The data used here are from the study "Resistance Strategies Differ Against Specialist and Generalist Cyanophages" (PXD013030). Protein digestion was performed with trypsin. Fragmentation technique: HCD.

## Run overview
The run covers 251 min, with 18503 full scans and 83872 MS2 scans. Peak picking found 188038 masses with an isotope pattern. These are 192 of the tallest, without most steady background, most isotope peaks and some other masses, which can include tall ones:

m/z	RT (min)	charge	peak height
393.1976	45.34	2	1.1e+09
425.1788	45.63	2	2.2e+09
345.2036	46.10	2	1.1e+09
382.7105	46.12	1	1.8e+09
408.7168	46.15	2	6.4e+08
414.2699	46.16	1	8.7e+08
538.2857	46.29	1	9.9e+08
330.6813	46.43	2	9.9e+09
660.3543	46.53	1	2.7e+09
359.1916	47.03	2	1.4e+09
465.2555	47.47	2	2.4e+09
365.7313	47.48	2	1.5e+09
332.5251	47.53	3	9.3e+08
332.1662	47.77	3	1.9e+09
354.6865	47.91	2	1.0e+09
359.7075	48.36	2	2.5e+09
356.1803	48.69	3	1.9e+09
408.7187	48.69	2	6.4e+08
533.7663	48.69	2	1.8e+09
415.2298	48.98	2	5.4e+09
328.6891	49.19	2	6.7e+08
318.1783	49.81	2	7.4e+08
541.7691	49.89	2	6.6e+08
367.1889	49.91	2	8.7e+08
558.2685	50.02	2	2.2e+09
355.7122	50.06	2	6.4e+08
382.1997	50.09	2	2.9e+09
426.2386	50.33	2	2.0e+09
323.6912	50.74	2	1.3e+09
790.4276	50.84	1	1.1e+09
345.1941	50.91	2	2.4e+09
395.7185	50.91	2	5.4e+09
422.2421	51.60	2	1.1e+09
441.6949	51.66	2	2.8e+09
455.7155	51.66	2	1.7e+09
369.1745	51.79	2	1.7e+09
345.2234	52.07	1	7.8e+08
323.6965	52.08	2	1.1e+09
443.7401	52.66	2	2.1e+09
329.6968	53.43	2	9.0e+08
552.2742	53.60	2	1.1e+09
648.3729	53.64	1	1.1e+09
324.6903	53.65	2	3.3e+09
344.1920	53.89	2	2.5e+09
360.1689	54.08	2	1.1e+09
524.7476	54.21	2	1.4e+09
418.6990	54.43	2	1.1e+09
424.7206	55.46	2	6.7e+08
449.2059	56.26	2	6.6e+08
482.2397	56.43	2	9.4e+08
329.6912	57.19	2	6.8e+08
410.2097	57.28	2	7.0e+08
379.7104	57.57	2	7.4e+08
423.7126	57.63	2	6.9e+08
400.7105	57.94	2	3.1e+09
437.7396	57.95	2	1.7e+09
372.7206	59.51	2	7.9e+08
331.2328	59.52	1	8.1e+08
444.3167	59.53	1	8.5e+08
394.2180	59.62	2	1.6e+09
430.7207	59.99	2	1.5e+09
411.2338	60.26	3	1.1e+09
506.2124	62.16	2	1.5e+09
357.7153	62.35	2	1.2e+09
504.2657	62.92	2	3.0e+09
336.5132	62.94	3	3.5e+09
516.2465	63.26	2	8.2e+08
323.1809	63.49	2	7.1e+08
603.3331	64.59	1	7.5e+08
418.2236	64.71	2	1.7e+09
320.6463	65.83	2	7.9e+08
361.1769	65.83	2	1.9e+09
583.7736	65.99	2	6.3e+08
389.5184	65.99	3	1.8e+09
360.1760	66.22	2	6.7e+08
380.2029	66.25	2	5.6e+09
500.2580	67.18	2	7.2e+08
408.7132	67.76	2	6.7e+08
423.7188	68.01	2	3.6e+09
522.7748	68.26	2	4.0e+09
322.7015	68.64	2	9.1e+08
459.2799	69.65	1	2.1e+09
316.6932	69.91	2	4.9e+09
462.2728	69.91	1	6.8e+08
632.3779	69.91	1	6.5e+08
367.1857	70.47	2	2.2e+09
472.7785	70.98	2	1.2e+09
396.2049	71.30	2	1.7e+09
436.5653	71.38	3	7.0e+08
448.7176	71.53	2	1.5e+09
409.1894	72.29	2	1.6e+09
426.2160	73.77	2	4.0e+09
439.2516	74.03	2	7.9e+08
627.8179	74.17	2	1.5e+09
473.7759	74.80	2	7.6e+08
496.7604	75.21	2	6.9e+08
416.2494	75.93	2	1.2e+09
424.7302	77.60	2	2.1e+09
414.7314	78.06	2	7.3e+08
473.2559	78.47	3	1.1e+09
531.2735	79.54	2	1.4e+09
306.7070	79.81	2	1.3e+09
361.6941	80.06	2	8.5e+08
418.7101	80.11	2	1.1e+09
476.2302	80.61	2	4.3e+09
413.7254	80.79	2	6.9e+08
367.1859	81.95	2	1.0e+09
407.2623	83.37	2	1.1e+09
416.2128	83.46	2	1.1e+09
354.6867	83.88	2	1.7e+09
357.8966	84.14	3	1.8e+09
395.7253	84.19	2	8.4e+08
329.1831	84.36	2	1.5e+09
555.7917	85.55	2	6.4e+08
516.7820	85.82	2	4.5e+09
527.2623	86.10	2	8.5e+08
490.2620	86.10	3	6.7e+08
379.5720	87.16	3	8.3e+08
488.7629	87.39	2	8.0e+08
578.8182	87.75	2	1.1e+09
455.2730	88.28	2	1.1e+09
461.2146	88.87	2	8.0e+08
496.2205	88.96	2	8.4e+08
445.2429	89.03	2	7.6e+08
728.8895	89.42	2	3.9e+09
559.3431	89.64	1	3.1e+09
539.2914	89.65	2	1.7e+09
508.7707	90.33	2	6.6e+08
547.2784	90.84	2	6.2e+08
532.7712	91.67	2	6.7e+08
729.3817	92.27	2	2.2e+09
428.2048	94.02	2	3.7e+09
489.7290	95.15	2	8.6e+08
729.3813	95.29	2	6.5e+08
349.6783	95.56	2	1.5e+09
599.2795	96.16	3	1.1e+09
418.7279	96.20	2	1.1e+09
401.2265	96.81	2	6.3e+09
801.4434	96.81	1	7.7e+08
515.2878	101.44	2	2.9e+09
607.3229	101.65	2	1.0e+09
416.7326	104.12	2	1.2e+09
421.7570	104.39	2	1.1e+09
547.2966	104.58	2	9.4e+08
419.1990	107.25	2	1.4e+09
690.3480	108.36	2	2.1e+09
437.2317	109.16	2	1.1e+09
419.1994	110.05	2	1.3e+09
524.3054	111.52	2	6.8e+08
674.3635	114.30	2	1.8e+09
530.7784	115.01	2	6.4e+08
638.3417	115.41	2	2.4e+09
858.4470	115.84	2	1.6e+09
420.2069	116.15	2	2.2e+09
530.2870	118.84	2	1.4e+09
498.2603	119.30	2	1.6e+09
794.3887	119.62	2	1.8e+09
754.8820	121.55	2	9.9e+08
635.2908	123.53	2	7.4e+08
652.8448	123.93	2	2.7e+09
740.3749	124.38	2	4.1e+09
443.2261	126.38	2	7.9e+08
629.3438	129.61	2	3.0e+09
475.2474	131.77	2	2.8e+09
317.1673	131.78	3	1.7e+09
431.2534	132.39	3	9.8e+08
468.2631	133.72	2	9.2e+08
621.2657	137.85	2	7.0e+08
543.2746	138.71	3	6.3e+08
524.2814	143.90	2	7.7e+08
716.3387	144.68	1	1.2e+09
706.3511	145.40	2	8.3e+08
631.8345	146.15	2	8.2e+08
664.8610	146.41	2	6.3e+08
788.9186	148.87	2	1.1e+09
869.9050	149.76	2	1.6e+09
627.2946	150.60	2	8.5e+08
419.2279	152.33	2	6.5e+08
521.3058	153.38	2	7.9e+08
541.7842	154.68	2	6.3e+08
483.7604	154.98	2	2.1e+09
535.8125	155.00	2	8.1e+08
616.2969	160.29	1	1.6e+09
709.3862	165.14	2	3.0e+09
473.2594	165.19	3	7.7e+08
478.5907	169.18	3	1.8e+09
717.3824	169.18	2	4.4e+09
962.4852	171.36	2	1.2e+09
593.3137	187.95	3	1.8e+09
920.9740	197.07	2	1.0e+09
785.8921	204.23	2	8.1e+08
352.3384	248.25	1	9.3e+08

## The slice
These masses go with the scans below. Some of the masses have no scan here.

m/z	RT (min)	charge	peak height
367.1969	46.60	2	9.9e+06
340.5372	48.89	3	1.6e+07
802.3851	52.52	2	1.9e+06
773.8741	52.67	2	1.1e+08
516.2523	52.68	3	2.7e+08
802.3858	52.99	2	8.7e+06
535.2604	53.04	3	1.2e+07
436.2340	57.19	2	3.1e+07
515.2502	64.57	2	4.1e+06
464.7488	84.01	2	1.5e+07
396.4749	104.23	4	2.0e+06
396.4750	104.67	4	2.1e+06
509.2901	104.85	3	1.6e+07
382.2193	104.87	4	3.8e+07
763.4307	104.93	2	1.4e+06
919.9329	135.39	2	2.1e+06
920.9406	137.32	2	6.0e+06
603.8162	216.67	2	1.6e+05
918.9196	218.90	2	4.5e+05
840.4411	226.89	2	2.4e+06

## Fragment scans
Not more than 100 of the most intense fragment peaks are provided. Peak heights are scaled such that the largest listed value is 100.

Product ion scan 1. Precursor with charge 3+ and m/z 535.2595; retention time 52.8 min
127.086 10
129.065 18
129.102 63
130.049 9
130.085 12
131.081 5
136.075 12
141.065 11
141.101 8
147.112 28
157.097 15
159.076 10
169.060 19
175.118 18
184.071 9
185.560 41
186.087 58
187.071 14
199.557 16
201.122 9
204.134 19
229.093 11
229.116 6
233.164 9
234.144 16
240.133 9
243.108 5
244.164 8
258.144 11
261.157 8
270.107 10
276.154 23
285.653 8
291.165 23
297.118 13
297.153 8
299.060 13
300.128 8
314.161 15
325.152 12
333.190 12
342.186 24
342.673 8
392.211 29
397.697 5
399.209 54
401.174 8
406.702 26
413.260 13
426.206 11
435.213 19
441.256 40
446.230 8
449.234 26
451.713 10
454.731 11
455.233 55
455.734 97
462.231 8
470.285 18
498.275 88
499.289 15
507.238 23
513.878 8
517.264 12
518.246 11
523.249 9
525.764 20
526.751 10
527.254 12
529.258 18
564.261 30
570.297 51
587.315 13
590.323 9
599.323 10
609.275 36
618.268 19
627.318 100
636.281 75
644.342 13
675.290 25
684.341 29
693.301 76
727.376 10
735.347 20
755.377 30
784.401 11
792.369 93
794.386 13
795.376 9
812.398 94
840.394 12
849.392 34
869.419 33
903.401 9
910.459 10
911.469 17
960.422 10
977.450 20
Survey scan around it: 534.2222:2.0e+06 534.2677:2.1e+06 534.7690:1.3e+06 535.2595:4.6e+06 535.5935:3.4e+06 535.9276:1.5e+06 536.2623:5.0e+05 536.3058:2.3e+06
Peak identities:
147.112  y1
234.144  y2
392.211  y4
507.238  y5
636.281  y6
735.347  y7
792.369  y8
977.450  y10
399.209  b3
498.275  b4
627.318  b5
314.161  b5(2+)
684.341  b6
342.673  b6(2+)
812.398  b7
406.702  b7(2+)
869.419  b8
435.213  b8(2+)
129.102  y1-18
130.085  y1-17
618.268  y6-18
903.401  y9-17
451.713  y9-18(2+)
960.422  y10-17
794.386  b7-18
795.376  b7-17
397.697  b7-18(2+)
426.206  b8-18(2+)
470.285  a4
599.323  a5
784.401  a7
529.258  p-18(3+)
243.108  int. GQG
Rank 1: [Carbamidomethyl]-RGQVEGQGVEDGTSK
Confidence in the match: 0.55
Other contenders: something else [0.45]

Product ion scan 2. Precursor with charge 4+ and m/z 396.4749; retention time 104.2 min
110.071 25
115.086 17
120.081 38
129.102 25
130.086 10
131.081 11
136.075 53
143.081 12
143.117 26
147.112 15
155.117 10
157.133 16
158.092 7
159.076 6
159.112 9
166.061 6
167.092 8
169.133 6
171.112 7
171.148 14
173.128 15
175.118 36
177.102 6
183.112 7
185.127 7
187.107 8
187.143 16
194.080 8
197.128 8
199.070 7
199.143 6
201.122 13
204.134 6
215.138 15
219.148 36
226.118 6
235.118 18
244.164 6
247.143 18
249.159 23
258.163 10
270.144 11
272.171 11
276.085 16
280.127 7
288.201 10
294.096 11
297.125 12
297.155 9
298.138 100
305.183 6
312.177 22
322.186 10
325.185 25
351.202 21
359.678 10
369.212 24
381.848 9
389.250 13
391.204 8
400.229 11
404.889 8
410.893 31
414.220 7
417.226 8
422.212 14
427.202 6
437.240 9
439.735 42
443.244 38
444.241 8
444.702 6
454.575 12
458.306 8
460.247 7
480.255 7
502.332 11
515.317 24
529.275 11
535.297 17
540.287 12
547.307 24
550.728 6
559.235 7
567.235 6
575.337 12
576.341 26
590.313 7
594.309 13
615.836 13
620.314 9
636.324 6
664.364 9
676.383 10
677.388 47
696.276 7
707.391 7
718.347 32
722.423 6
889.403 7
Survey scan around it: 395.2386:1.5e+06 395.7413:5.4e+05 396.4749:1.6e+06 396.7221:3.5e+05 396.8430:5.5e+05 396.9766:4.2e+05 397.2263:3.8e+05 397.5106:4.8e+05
Peak identities:
175.118  y1
272.171  y2
400.229  y3
594.309  y4
707.391  y5
547.307  y9(2+)
615.836  y10(2+)
410.893  y10(3+)
664.364  y11(2+)
443.244  y11(3+)
143.081  b2
158.092  y1-17
115.086  a2
110.071  H immonium
Rank 1: AALPHSSIVLH[Carbamidomethyl]QPR
Confidence in the match: 0.90

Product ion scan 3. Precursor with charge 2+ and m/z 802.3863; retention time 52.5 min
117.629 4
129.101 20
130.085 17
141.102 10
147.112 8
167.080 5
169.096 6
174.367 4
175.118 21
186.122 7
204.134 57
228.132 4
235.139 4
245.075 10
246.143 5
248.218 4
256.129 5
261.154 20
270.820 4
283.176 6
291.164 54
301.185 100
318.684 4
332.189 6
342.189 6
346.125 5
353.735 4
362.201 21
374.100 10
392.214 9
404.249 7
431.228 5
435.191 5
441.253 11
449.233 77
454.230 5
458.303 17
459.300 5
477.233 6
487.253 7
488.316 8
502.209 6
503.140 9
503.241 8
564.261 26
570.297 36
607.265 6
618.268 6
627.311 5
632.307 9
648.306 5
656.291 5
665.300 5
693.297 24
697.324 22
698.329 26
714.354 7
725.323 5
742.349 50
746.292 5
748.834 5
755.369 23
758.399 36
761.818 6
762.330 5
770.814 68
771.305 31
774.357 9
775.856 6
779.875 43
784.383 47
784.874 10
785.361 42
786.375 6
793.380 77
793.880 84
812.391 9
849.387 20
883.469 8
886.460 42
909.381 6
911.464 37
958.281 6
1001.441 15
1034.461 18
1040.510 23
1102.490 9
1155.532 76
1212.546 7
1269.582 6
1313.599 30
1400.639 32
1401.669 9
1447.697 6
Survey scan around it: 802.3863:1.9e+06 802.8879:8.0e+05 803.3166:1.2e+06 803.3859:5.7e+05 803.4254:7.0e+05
Peak identities: -
Rank 1: not identified

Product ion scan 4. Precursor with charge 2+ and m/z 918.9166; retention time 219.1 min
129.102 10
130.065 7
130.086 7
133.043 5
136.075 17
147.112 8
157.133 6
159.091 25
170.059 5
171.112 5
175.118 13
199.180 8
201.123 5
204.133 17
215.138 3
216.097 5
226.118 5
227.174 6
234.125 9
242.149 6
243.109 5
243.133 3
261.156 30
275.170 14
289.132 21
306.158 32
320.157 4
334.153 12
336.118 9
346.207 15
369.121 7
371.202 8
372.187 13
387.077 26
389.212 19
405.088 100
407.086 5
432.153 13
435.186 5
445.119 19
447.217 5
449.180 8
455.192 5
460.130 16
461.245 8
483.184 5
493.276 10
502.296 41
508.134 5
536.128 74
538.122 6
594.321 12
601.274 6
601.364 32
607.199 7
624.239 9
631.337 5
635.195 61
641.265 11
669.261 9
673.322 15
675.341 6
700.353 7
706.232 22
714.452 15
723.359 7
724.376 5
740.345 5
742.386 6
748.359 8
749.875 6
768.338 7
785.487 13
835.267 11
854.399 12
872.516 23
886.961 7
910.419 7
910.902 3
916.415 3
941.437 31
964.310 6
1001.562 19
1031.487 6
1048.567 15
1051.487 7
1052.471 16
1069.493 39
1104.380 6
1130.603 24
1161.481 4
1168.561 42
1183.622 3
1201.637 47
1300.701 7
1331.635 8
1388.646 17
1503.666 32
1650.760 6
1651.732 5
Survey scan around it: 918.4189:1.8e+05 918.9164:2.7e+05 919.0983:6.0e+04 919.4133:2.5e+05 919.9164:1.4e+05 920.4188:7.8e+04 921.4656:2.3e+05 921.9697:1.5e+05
Peak identities:
147.112  y1
204.133  y2
275.170  y3
346.207  y4
493.276  y5
594.321  y6
723.359  y7
854.399  y8
941.437  y9
1069.493  y10
1168.561  y11
1331.635  y12
1388.646  y13
1503.666  y14
334.153  b2
449.180  b3
669.261  b5
768.338  b6
129.102  y1-18
130.086  y1-17
1051.487  y10-18
1052.471  y10-17
306.158  a2
641.265  a5
320.157  int. GYV
336.118  int. DGY
435.186  int. DGYV
483.184  int. FDGY
136.075  Y immonium
159.091  W immonium
Rank 1: WFDGYVQSMETFAAGK
Confidence in the match: 0.99

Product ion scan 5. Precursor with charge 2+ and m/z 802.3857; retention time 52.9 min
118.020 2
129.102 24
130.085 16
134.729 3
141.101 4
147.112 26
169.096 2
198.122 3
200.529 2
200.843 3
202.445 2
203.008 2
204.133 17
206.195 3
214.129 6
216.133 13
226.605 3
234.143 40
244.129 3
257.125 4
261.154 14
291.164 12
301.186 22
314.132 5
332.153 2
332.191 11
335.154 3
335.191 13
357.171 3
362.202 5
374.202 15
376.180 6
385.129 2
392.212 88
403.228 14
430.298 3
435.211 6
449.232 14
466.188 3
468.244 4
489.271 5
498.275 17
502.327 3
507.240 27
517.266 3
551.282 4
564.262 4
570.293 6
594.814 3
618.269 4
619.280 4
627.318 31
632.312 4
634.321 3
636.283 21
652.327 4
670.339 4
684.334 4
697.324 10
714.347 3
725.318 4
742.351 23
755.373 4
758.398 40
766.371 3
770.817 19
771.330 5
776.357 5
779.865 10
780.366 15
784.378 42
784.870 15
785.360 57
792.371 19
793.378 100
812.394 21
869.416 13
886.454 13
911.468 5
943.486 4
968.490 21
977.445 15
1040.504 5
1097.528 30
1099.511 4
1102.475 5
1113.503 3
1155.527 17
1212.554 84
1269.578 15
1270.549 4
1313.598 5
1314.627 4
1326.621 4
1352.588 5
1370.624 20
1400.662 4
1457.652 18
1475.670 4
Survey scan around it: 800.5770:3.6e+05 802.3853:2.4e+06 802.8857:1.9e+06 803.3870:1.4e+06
Peak identities:
147.112  y1
234.143  y2
335.191  y3
392.212  y4
507.240  y5
636.283  y6
792.371  y8
977.445  y10
214.129  b1
498.275  b4
627.318  b5
684.334  b6
812.394  b7
869.416  b8
435.211  b8(2+)
968.490  b9
1097.528  b10
1212.554  b11
1269.578  b12
1370.624  b13
1457.652  b14
129.102  y1-18
130.085  y1-17
216.133  y2-18
374.202  y4-18
618.269  y6-18
793.378  p-18(2+)
Rank 1: [Carbamidomethyl]-RGQVEGQGVEDGTSK
Confidence in the match: 0.35
Other contenders: something else [0.65]

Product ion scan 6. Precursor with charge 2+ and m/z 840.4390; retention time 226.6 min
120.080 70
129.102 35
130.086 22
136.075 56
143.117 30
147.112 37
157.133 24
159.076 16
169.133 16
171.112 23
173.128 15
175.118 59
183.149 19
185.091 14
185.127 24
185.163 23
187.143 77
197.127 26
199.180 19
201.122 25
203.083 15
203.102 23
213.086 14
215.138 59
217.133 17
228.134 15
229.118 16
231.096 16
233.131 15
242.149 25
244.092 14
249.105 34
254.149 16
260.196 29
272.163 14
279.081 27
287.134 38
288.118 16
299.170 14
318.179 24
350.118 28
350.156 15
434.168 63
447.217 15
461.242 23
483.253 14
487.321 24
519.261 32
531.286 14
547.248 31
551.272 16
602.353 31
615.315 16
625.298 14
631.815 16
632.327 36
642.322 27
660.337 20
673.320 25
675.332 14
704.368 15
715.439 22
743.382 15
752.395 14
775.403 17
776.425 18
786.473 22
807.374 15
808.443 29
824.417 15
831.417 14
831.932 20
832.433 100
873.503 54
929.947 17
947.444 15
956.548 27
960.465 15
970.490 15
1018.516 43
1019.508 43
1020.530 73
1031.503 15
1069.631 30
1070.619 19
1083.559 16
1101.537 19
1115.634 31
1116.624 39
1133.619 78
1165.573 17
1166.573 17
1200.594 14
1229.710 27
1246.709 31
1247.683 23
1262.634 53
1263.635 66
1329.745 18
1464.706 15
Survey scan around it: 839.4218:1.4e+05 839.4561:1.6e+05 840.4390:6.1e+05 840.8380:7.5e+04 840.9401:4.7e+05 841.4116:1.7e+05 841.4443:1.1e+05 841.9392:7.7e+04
Peak identities:
147.112  y1
260.196  y2
487.321  y4
602.353  y5
715.439  y6
786.473  y7
873.503  y8
1020.530  y9
1133.619  y10
1246.709  y11
159.076  b2
287.134  b3
434.168  b4
547.248  b5
660.337  b6
807.374  b7
129.102  y1-18
130.086  y1-17
1329.745  y12-64
752.395  y13-18(2+)
483.253  b5-64
642.322  b6-18
947.444  b9-18
519.261  a5
831.932  p-17(2+)
461.242  int. ILM[Oxidation]S
Rank 1: TGQM[Oxidation]ILM[Oxidation]SAIDNLIK
Confidence in the match: 0.99

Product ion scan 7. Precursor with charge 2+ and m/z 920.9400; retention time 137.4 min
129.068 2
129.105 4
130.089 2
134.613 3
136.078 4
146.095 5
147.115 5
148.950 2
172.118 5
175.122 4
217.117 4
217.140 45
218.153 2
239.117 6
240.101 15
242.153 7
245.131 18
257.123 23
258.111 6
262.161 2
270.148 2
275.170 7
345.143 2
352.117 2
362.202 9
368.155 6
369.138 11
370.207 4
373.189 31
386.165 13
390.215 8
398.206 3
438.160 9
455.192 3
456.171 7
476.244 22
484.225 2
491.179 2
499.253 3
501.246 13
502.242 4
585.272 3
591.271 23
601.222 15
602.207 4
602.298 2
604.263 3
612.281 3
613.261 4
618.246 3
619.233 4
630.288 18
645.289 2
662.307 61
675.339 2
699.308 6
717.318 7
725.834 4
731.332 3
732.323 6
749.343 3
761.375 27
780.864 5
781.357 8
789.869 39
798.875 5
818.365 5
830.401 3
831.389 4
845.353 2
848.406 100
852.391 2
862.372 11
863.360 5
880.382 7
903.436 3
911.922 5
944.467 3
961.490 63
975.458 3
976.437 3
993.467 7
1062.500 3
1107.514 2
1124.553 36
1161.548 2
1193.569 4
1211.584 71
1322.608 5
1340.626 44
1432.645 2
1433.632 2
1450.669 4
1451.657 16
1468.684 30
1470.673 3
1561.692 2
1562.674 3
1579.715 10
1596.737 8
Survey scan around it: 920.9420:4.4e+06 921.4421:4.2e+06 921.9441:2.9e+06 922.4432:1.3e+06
Peak identities:
275.170  y3
362.202  y4
476.244  y5
591.271  y6
662.307  y7
761.375  y8
848.406  y9
961.490  y10
1124.553  y11
1211.584  y12
1340.626  y13
1468.684  y14
1596.737  y15
798.875  y15(2+)
245.131  b2
373.189  b3
501.246  b4
630.288  b5
717.318  b6
880.382  b7
993.467  b8
830.401  y9-18
944.467  y10-17
1193.569  y12-18
1322.608  y13-18
1450.669  y14-18
1451.657  y14-17
725.834  y14-18(2+)
1579.715  y15-17
789.869  y15-18(2+)
484.225  b4-17
612.281  b5-18
613.261  b5-17
699.308  b6-18
862.372  b7-18
863.360  b7-17
975.458  b8-18
976.437  b8-17
1161.548  b10-18
602.298  a5
852.391  a7
257.123  int. QQ
368.155  int. QQE-18
370.207  int. IQQ
386.165  int. QQE
Rank 1: MIQQESYLSVADNSGAK
Confidence in the match: 0.99

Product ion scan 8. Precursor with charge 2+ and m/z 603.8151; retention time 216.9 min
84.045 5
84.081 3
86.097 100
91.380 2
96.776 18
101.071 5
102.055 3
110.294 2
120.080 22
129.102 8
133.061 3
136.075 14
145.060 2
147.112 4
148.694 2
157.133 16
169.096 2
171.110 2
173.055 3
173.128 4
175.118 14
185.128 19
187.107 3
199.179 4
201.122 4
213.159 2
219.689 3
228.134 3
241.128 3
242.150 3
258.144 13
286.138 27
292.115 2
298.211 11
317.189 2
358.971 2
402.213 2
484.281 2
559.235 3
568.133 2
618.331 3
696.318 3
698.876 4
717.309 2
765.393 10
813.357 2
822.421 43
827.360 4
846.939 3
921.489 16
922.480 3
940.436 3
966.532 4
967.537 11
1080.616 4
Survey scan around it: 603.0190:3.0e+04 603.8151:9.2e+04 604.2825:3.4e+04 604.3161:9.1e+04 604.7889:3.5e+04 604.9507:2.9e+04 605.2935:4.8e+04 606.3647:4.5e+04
Peak identities:
175.118  y1
618.331  y5
765.393  y6
822.421  y7
921.489  y8
173.055  b2
286.138  b3
145.060  a2
258.144  a3
171.110  int. GL
173.128  int. LS-28
201.122  int. LS
213.159  int. LV
86.097  L/I immonium
120.080  F immonium
Rank 1: DGLVGFGWLSR
Confidence in the match: 0.98

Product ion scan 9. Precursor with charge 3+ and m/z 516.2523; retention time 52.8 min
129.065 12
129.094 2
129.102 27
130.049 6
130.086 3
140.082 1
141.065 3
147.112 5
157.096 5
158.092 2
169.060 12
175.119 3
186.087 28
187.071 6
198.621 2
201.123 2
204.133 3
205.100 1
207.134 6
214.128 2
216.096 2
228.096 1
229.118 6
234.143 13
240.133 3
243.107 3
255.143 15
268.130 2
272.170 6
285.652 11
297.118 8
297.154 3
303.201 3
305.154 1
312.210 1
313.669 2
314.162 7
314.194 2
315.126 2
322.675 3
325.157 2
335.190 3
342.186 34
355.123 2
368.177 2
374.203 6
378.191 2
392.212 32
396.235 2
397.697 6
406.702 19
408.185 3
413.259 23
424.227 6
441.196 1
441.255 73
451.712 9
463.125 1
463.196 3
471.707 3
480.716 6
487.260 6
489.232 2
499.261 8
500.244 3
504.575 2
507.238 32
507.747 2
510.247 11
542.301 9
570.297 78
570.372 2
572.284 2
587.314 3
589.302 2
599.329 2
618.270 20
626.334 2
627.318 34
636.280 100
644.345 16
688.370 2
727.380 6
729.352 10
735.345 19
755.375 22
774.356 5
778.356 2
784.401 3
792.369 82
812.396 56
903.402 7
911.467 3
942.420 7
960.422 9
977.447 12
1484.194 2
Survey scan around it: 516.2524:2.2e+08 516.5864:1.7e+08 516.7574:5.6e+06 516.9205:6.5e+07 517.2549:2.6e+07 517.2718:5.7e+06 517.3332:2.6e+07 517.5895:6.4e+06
Peak identities:
147.112  y1
234.143  y2
335.190  y3
392.212  y4
507.238  y5
636.280  y6
735.345  y7
368.177  y7(2+)
792.369  y8
977.447  y10
489.232  y10(2+)
214.128  b2
342.186  b3
441.255  b4
570.297  b5
285.652  b5(2+)
627.318  b6
314.162  b6(2+)
755.375  b7
378.191  b7(2+)
812.396  b8
406.702  b8(2+)
911.467  b9
129.102  y1-18
130.086  y1-17
374.203  y4-18
618.270  y6-18
774.356  y8-18
903.402  y9-17
451.712  y9-18(2+)
960.422  y10-17
480.716  y10-17(2+)
325.157  b3-17
424.227  b4-17
305.154  b6-18(2+)
397.697  b8-18(2+)
314.194  a3
413.259  a4
542.301  a5
727.380  a7
784.401  a8
510.247  p-18(3+)
157.096  int. GV
158.092  int. GQ-28
169.060  int. EG-18
186.087  int. GQ
187.071  int. EG
201.123  int. VE-28
229.118  int. VE
243.107  int. GQG
297.118  int. EGQ-18
315.126  int. EGQ
Rank 1: RGQVEGQGVEDGTSK
Confidence in the match: 0.99

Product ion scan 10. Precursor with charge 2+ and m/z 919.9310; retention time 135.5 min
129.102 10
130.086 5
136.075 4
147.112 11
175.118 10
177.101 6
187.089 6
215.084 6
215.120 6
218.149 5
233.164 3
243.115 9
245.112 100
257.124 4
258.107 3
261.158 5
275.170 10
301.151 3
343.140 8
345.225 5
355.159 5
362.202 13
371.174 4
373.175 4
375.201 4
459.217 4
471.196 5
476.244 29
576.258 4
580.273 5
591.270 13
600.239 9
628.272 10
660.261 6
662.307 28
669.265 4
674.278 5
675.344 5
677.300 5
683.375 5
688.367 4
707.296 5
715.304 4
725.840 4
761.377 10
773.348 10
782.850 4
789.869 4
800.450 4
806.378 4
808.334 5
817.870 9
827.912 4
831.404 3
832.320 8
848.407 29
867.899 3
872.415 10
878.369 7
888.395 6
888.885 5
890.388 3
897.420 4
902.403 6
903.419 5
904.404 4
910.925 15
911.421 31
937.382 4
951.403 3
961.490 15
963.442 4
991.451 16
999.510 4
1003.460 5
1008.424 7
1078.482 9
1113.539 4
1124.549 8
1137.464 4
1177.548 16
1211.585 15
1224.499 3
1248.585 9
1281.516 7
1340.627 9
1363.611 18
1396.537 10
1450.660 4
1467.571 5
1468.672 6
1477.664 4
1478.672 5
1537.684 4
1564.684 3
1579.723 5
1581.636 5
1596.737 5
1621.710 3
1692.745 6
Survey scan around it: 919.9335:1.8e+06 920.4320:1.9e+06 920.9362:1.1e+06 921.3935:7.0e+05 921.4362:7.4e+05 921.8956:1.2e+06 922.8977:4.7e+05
Peak identities: -
Rank 1: none found

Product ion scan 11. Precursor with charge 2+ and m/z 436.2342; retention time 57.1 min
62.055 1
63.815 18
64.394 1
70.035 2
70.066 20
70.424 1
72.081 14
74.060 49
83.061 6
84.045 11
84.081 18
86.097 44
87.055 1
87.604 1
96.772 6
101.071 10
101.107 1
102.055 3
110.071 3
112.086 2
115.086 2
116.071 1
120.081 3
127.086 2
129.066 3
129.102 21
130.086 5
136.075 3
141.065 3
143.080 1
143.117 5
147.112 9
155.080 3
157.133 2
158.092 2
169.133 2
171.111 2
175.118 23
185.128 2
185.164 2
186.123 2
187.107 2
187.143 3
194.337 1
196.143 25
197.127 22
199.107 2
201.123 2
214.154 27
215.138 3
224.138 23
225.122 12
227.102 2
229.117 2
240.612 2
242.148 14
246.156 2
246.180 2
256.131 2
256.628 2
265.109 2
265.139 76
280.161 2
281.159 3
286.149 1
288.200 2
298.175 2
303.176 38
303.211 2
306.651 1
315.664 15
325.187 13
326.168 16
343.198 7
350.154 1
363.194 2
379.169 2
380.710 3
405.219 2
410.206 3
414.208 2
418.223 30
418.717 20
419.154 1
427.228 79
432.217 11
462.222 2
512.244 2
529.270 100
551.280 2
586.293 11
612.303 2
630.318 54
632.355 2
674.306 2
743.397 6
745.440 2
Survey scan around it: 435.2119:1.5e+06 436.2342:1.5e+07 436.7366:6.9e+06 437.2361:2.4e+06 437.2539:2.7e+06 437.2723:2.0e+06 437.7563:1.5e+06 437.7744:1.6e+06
Peak identities:
175.118  y1
303.176  y2
432.217  y3
529.270  y4
265.139  y4(2+)
630.318  y5
315.664  y5(2+)
743.397  y6
242.148  b2
343.198  b3
158.092  y1-17
286.149  y2-17
414.208  y3-18
512.244  y4-17
256.131  y4-18(2+)
256.628  y4-17(2+)
612.303  y5-18
224.138  b2-18
225.122  b2-17
325.187  b3-18
326.168  b3-17
551.280  b5-18
101.071  a1
214.154  a2
427.228  p-18(2+)
171.111  int. TP-28
187.143  int. LT-28
197.127  int. LT-18
199.107  int. TP
215.138  int. LT
227.102  int. PE
70.066  P immonium
74.060  T immonium
84.045  E-18 immonium
86.097  L/I immonium
102.055  E immonium
112.086  R-17 immonium
Rank 1: QLTPEQR
Confidence in the match: 0.99

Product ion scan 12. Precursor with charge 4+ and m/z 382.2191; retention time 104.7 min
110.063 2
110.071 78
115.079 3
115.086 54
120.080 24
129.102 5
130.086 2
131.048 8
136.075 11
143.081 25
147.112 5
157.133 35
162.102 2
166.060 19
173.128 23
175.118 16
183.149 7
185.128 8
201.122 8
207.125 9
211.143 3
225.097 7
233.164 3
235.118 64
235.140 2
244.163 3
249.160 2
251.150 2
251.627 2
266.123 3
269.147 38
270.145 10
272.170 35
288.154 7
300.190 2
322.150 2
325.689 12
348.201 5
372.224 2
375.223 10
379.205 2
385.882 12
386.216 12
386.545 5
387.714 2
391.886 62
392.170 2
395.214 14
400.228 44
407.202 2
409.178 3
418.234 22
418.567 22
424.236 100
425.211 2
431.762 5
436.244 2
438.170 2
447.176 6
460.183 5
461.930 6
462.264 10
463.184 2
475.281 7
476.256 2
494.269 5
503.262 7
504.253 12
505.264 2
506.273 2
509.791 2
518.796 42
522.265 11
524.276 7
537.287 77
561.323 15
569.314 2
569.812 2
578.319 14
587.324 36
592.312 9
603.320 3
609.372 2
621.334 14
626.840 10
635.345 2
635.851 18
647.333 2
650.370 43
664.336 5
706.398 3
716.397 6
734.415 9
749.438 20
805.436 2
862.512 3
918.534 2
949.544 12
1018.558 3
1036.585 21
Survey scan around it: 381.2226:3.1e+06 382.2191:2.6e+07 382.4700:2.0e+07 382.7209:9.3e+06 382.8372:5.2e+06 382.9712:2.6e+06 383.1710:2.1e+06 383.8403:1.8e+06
Relative to scan 2, the neutral mass is about 57.02 Da lighter. The peaks in common include scan 2's b2, y1, y2 and y3. Moved by the same mass, divided by the ion's charge: scan 2's y4 to 537.287, y5 to 650.370, y9(2+) to 518.796, y10(2+) to 587.324, y10(3+) to 391.886.
Peak identities:
175.118  y1
272.170  y2
400.228  y3
537.287  y4
269.147  y4(2+)
650.370  y5
325.689  y5(2+)
749.438  y6
375.223  y6(2+)
431.762  y7(2+)
949.544  y8
475.281  y8(2+)
1036.585  y9
518.796  y9(2+)
587.324  y10(2+)
391.886  y10(3+)
635.851  y11(2+)
424.236  y11(3+)
461.930  y12(3+)
143.081  b2
664.336  b7
509.791  y9-18(2+)
578.319  y10-18(2+)
626.840  y11-18(2+)
115.086  a2
157.133  int. AL-28
173.128  int. SI-28
183.149  int. LP-28
185.128  int. AL
201.122  int. SI
207.125  int. PH-28
211.143  int. LP
225.097  int. HS
235.118  int. PH
251.150  int. LH
266.123  int. HQ
270.145  int. SSI-18
288.154  int. SSI
300.190  int. SIV
322.150  int. PHS
348.201  int. LPH
379.205  int. LHQ
409.178  int. PHSS
425.211  int. HSSI
476.256  int. LHQP
522.265  int. PHSSI
621.334  int. PHSSIV
110.071  H immonium
462.264  y12(3+) M+1
Rank 1: AALPHSSIVLHQPR
Confidence in the match: 0.99

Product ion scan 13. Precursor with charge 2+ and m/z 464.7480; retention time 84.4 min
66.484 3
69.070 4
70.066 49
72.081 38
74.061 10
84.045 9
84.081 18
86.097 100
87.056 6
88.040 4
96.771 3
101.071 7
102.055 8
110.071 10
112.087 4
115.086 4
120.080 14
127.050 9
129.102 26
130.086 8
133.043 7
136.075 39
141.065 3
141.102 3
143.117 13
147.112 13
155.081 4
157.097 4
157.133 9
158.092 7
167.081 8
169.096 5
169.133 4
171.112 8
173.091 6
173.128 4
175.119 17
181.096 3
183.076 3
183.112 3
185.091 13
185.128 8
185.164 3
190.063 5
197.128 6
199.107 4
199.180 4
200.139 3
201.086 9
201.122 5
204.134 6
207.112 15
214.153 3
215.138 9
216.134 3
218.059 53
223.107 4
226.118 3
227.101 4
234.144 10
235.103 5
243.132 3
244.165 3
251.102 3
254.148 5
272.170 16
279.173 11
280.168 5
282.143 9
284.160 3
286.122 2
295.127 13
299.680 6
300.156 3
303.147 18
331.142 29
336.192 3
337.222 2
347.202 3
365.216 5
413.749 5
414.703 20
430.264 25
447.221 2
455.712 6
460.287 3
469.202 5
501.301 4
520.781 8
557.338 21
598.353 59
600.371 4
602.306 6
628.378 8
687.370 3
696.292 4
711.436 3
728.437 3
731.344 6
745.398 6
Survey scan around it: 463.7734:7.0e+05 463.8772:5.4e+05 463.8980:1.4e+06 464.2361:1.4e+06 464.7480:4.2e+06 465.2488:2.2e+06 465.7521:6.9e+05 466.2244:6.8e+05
Peak identities:
147.112  y1
234.144  y2
430.264  y4
501.301  y5
598.353  y6
299.680  y6(2+)
711.436  y7
218.059  b2
331.142  b3
129.102  y1-18
130.086  y1-17
216.134  y2-18
133.043  a1
190.063  a2
303.147  a3
141.102  int. PA-28
143.117  int. GI-28
169.096  int. PA
169.133  int. PV-28
171.112  int. GI
197.128  int. PV
284.160  int. PVS
365.216  int. PAPV
70.066  P immonium
72.081  V immonium
84.081  K-17 immonium
86.097  L/I immonium
Rank 1: C[Carbamidomethyl]GIPAPVSK
Confidence in the match: 0.99

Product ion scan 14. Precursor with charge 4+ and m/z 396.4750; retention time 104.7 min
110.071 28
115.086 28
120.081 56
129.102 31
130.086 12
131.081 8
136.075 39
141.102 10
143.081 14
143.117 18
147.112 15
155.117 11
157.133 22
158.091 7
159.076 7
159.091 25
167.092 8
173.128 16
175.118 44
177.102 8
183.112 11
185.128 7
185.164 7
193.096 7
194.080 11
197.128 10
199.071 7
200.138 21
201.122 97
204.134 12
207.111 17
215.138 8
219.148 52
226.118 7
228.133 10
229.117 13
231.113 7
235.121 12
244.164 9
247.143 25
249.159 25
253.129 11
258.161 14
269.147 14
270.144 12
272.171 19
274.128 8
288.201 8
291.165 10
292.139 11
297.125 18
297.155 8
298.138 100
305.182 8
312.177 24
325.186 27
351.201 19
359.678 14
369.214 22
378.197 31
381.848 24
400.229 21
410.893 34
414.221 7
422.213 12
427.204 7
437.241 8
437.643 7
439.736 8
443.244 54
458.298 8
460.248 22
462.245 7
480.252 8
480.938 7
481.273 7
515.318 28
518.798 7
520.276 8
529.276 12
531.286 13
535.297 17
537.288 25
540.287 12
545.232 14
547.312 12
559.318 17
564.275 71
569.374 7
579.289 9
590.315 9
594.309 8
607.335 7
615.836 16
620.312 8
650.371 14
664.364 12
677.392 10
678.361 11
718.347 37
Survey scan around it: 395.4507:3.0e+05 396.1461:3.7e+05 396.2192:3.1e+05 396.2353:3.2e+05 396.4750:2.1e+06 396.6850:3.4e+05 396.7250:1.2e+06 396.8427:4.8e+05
The same precursor as scan 2 and at about the same time. A modification may sit on another residue here, which would move the fragments between the two sites. The peaks in common include that scan's b2, y1, y2, y3, y10(2+), y10(3+), y11(2+) and y11(3+).
Peak identities:
175.118  y1
272.171  y2
400.229  y3
537.288  y4
269.147  y4(2+)
650.371  y5
518.798  y9(2+)
615.836  y10(2+)
410.893  y10(3+)
664.364  y11(2+)
443.244  y11(3+)
480.938  y12(3+)
143.081  b2
158.091  y1-17
115.086  a2
110.071  H immonium
481.273  y12(3+) M+1
Rank 1: AALPH[Carbamidomethyl]SSIVLHQPR
Confidence in the match: 0.60
Other contenders: [Carbamidomethyl]-AALPHSSIVLHQPR [0.10]; something else [0.30]
Positional isomers that this scan does not fully resolve.

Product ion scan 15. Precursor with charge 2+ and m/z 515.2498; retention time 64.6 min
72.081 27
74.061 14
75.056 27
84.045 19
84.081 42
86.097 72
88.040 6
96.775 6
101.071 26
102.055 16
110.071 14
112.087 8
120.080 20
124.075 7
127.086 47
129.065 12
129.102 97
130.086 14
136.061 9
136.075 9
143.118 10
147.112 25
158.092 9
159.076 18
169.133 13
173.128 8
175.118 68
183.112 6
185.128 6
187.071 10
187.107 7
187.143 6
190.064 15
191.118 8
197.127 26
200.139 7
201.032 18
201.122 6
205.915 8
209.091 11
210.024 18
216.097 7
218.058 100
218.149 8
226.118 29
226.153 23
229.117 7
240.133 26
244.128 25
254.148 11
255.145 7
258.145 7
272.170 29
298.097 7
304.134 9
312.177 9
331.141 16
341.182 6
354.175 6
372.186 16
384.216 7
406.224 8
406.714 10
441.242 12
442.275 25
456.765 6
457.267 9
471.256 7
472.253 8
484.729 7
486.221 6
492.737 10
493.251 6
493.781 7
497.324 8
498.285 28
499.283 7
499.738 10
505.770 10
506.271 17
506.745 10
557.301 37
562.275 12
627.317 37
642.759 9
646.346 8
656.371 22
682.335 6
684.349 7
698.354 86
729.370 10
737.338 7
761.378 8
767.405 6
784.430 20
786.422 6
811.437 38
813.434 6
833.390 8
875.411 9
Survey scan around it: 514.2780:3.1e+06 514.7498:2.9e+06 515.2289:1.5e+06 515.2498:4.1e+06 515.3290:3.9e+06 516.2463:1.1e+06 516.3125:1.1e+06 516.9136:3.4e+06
Peak identities:
175.118  y1
312.177  y2
627.317  y5
698.354  y6
811.437  y7
406.224  y7(2+)
218.058  b2
331.141  b3
158.092  y1-17
190.064  a2
72.081  V immonium
84.045  E-18 immonium
86.097  L/I immonium
102.055  E immonium
110.071  H immonium
112.087  R-17 immonium
Rank 1: GC[Carbamidomethyl]IAESVHR picked at isotope +1
Confidence in the match: 0.99

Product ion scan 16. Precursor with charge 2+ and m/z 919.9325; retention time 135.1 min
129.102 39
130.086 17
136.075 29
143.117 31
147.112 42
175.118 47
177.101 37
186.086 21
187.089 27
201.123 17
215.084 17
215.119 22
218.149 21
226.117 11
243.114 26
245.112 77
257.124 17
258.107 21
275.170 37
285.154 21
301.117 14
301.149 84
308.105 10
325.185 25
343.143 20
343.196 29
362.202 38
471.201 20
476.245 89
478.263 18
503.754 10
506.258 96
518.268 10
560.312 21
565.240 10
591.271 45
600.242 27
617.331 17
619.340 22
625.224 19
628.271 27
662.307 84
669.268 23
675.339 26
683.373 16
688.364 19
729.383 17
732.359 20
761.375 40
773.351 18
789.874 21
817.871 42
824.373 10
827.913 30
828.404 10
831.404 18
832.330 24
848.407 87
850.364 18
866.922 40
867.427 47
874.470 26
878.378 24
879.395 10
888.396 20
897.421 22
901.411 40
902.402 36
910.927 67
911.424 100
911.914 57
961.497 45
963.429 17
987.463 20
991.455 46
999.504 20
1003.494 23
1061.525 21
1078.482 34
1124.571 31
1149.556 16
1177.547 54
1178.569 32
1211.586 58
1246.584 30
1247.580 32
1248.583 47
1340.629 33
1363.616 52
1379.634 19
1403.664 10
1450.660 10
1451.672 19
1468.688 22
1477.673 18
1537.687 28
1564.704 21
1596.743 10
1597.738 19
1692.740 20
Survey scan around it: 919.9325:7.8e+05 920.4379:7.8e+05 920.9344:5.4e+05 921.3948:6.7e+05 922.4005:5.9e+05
Peak identities: -
Rank 1: no reliable match

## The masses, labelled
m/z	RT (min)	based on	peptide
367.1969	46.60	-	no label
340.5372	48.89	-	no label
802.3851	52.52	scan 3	no label
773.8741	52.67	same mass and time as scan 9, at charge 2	RGQVEGQGVEDGTSK
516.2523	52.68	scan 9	RGQVEGQGVEDGTSK
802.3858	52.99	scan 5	[Carbamidomethyl]-RGQVEGQGVEDGTSK (only a guess)
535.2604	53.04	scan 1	[Carbamidomethyl]-RGQVEGQGVEDGTSK (uncertain)
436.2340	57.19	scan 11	QLTPEQR
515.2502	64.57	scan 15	GC[Carbamidomethyl]IAESVHR picked at isotope +1
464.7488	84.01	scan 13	C[Carbamidomethyl]GIPAPVSK
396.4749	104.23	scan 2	AALPHSSIVLH[Carbamidomethyl]QPR
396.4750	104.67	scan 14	AALPH[Carbamidomethyl]SSIVLHQPR (uncertain)
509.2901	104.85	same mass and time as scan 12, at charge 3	AALPHSSIVLHQPR
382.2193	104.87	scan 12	AALPHSSIVLHQPR
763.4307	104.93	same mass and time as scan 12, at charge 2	AALPHSSIVLHQPR
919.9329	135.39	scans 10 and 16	no label
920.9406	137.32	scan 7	MIQQESYLSVADNSGAK
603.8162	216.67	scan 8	DGLVGFGWLSR
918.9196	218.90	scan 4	WFDGYVQSMETFAAGK
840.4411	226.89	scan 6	TGQM[Oxidation]ILM[Oxidation]SAIDNLIK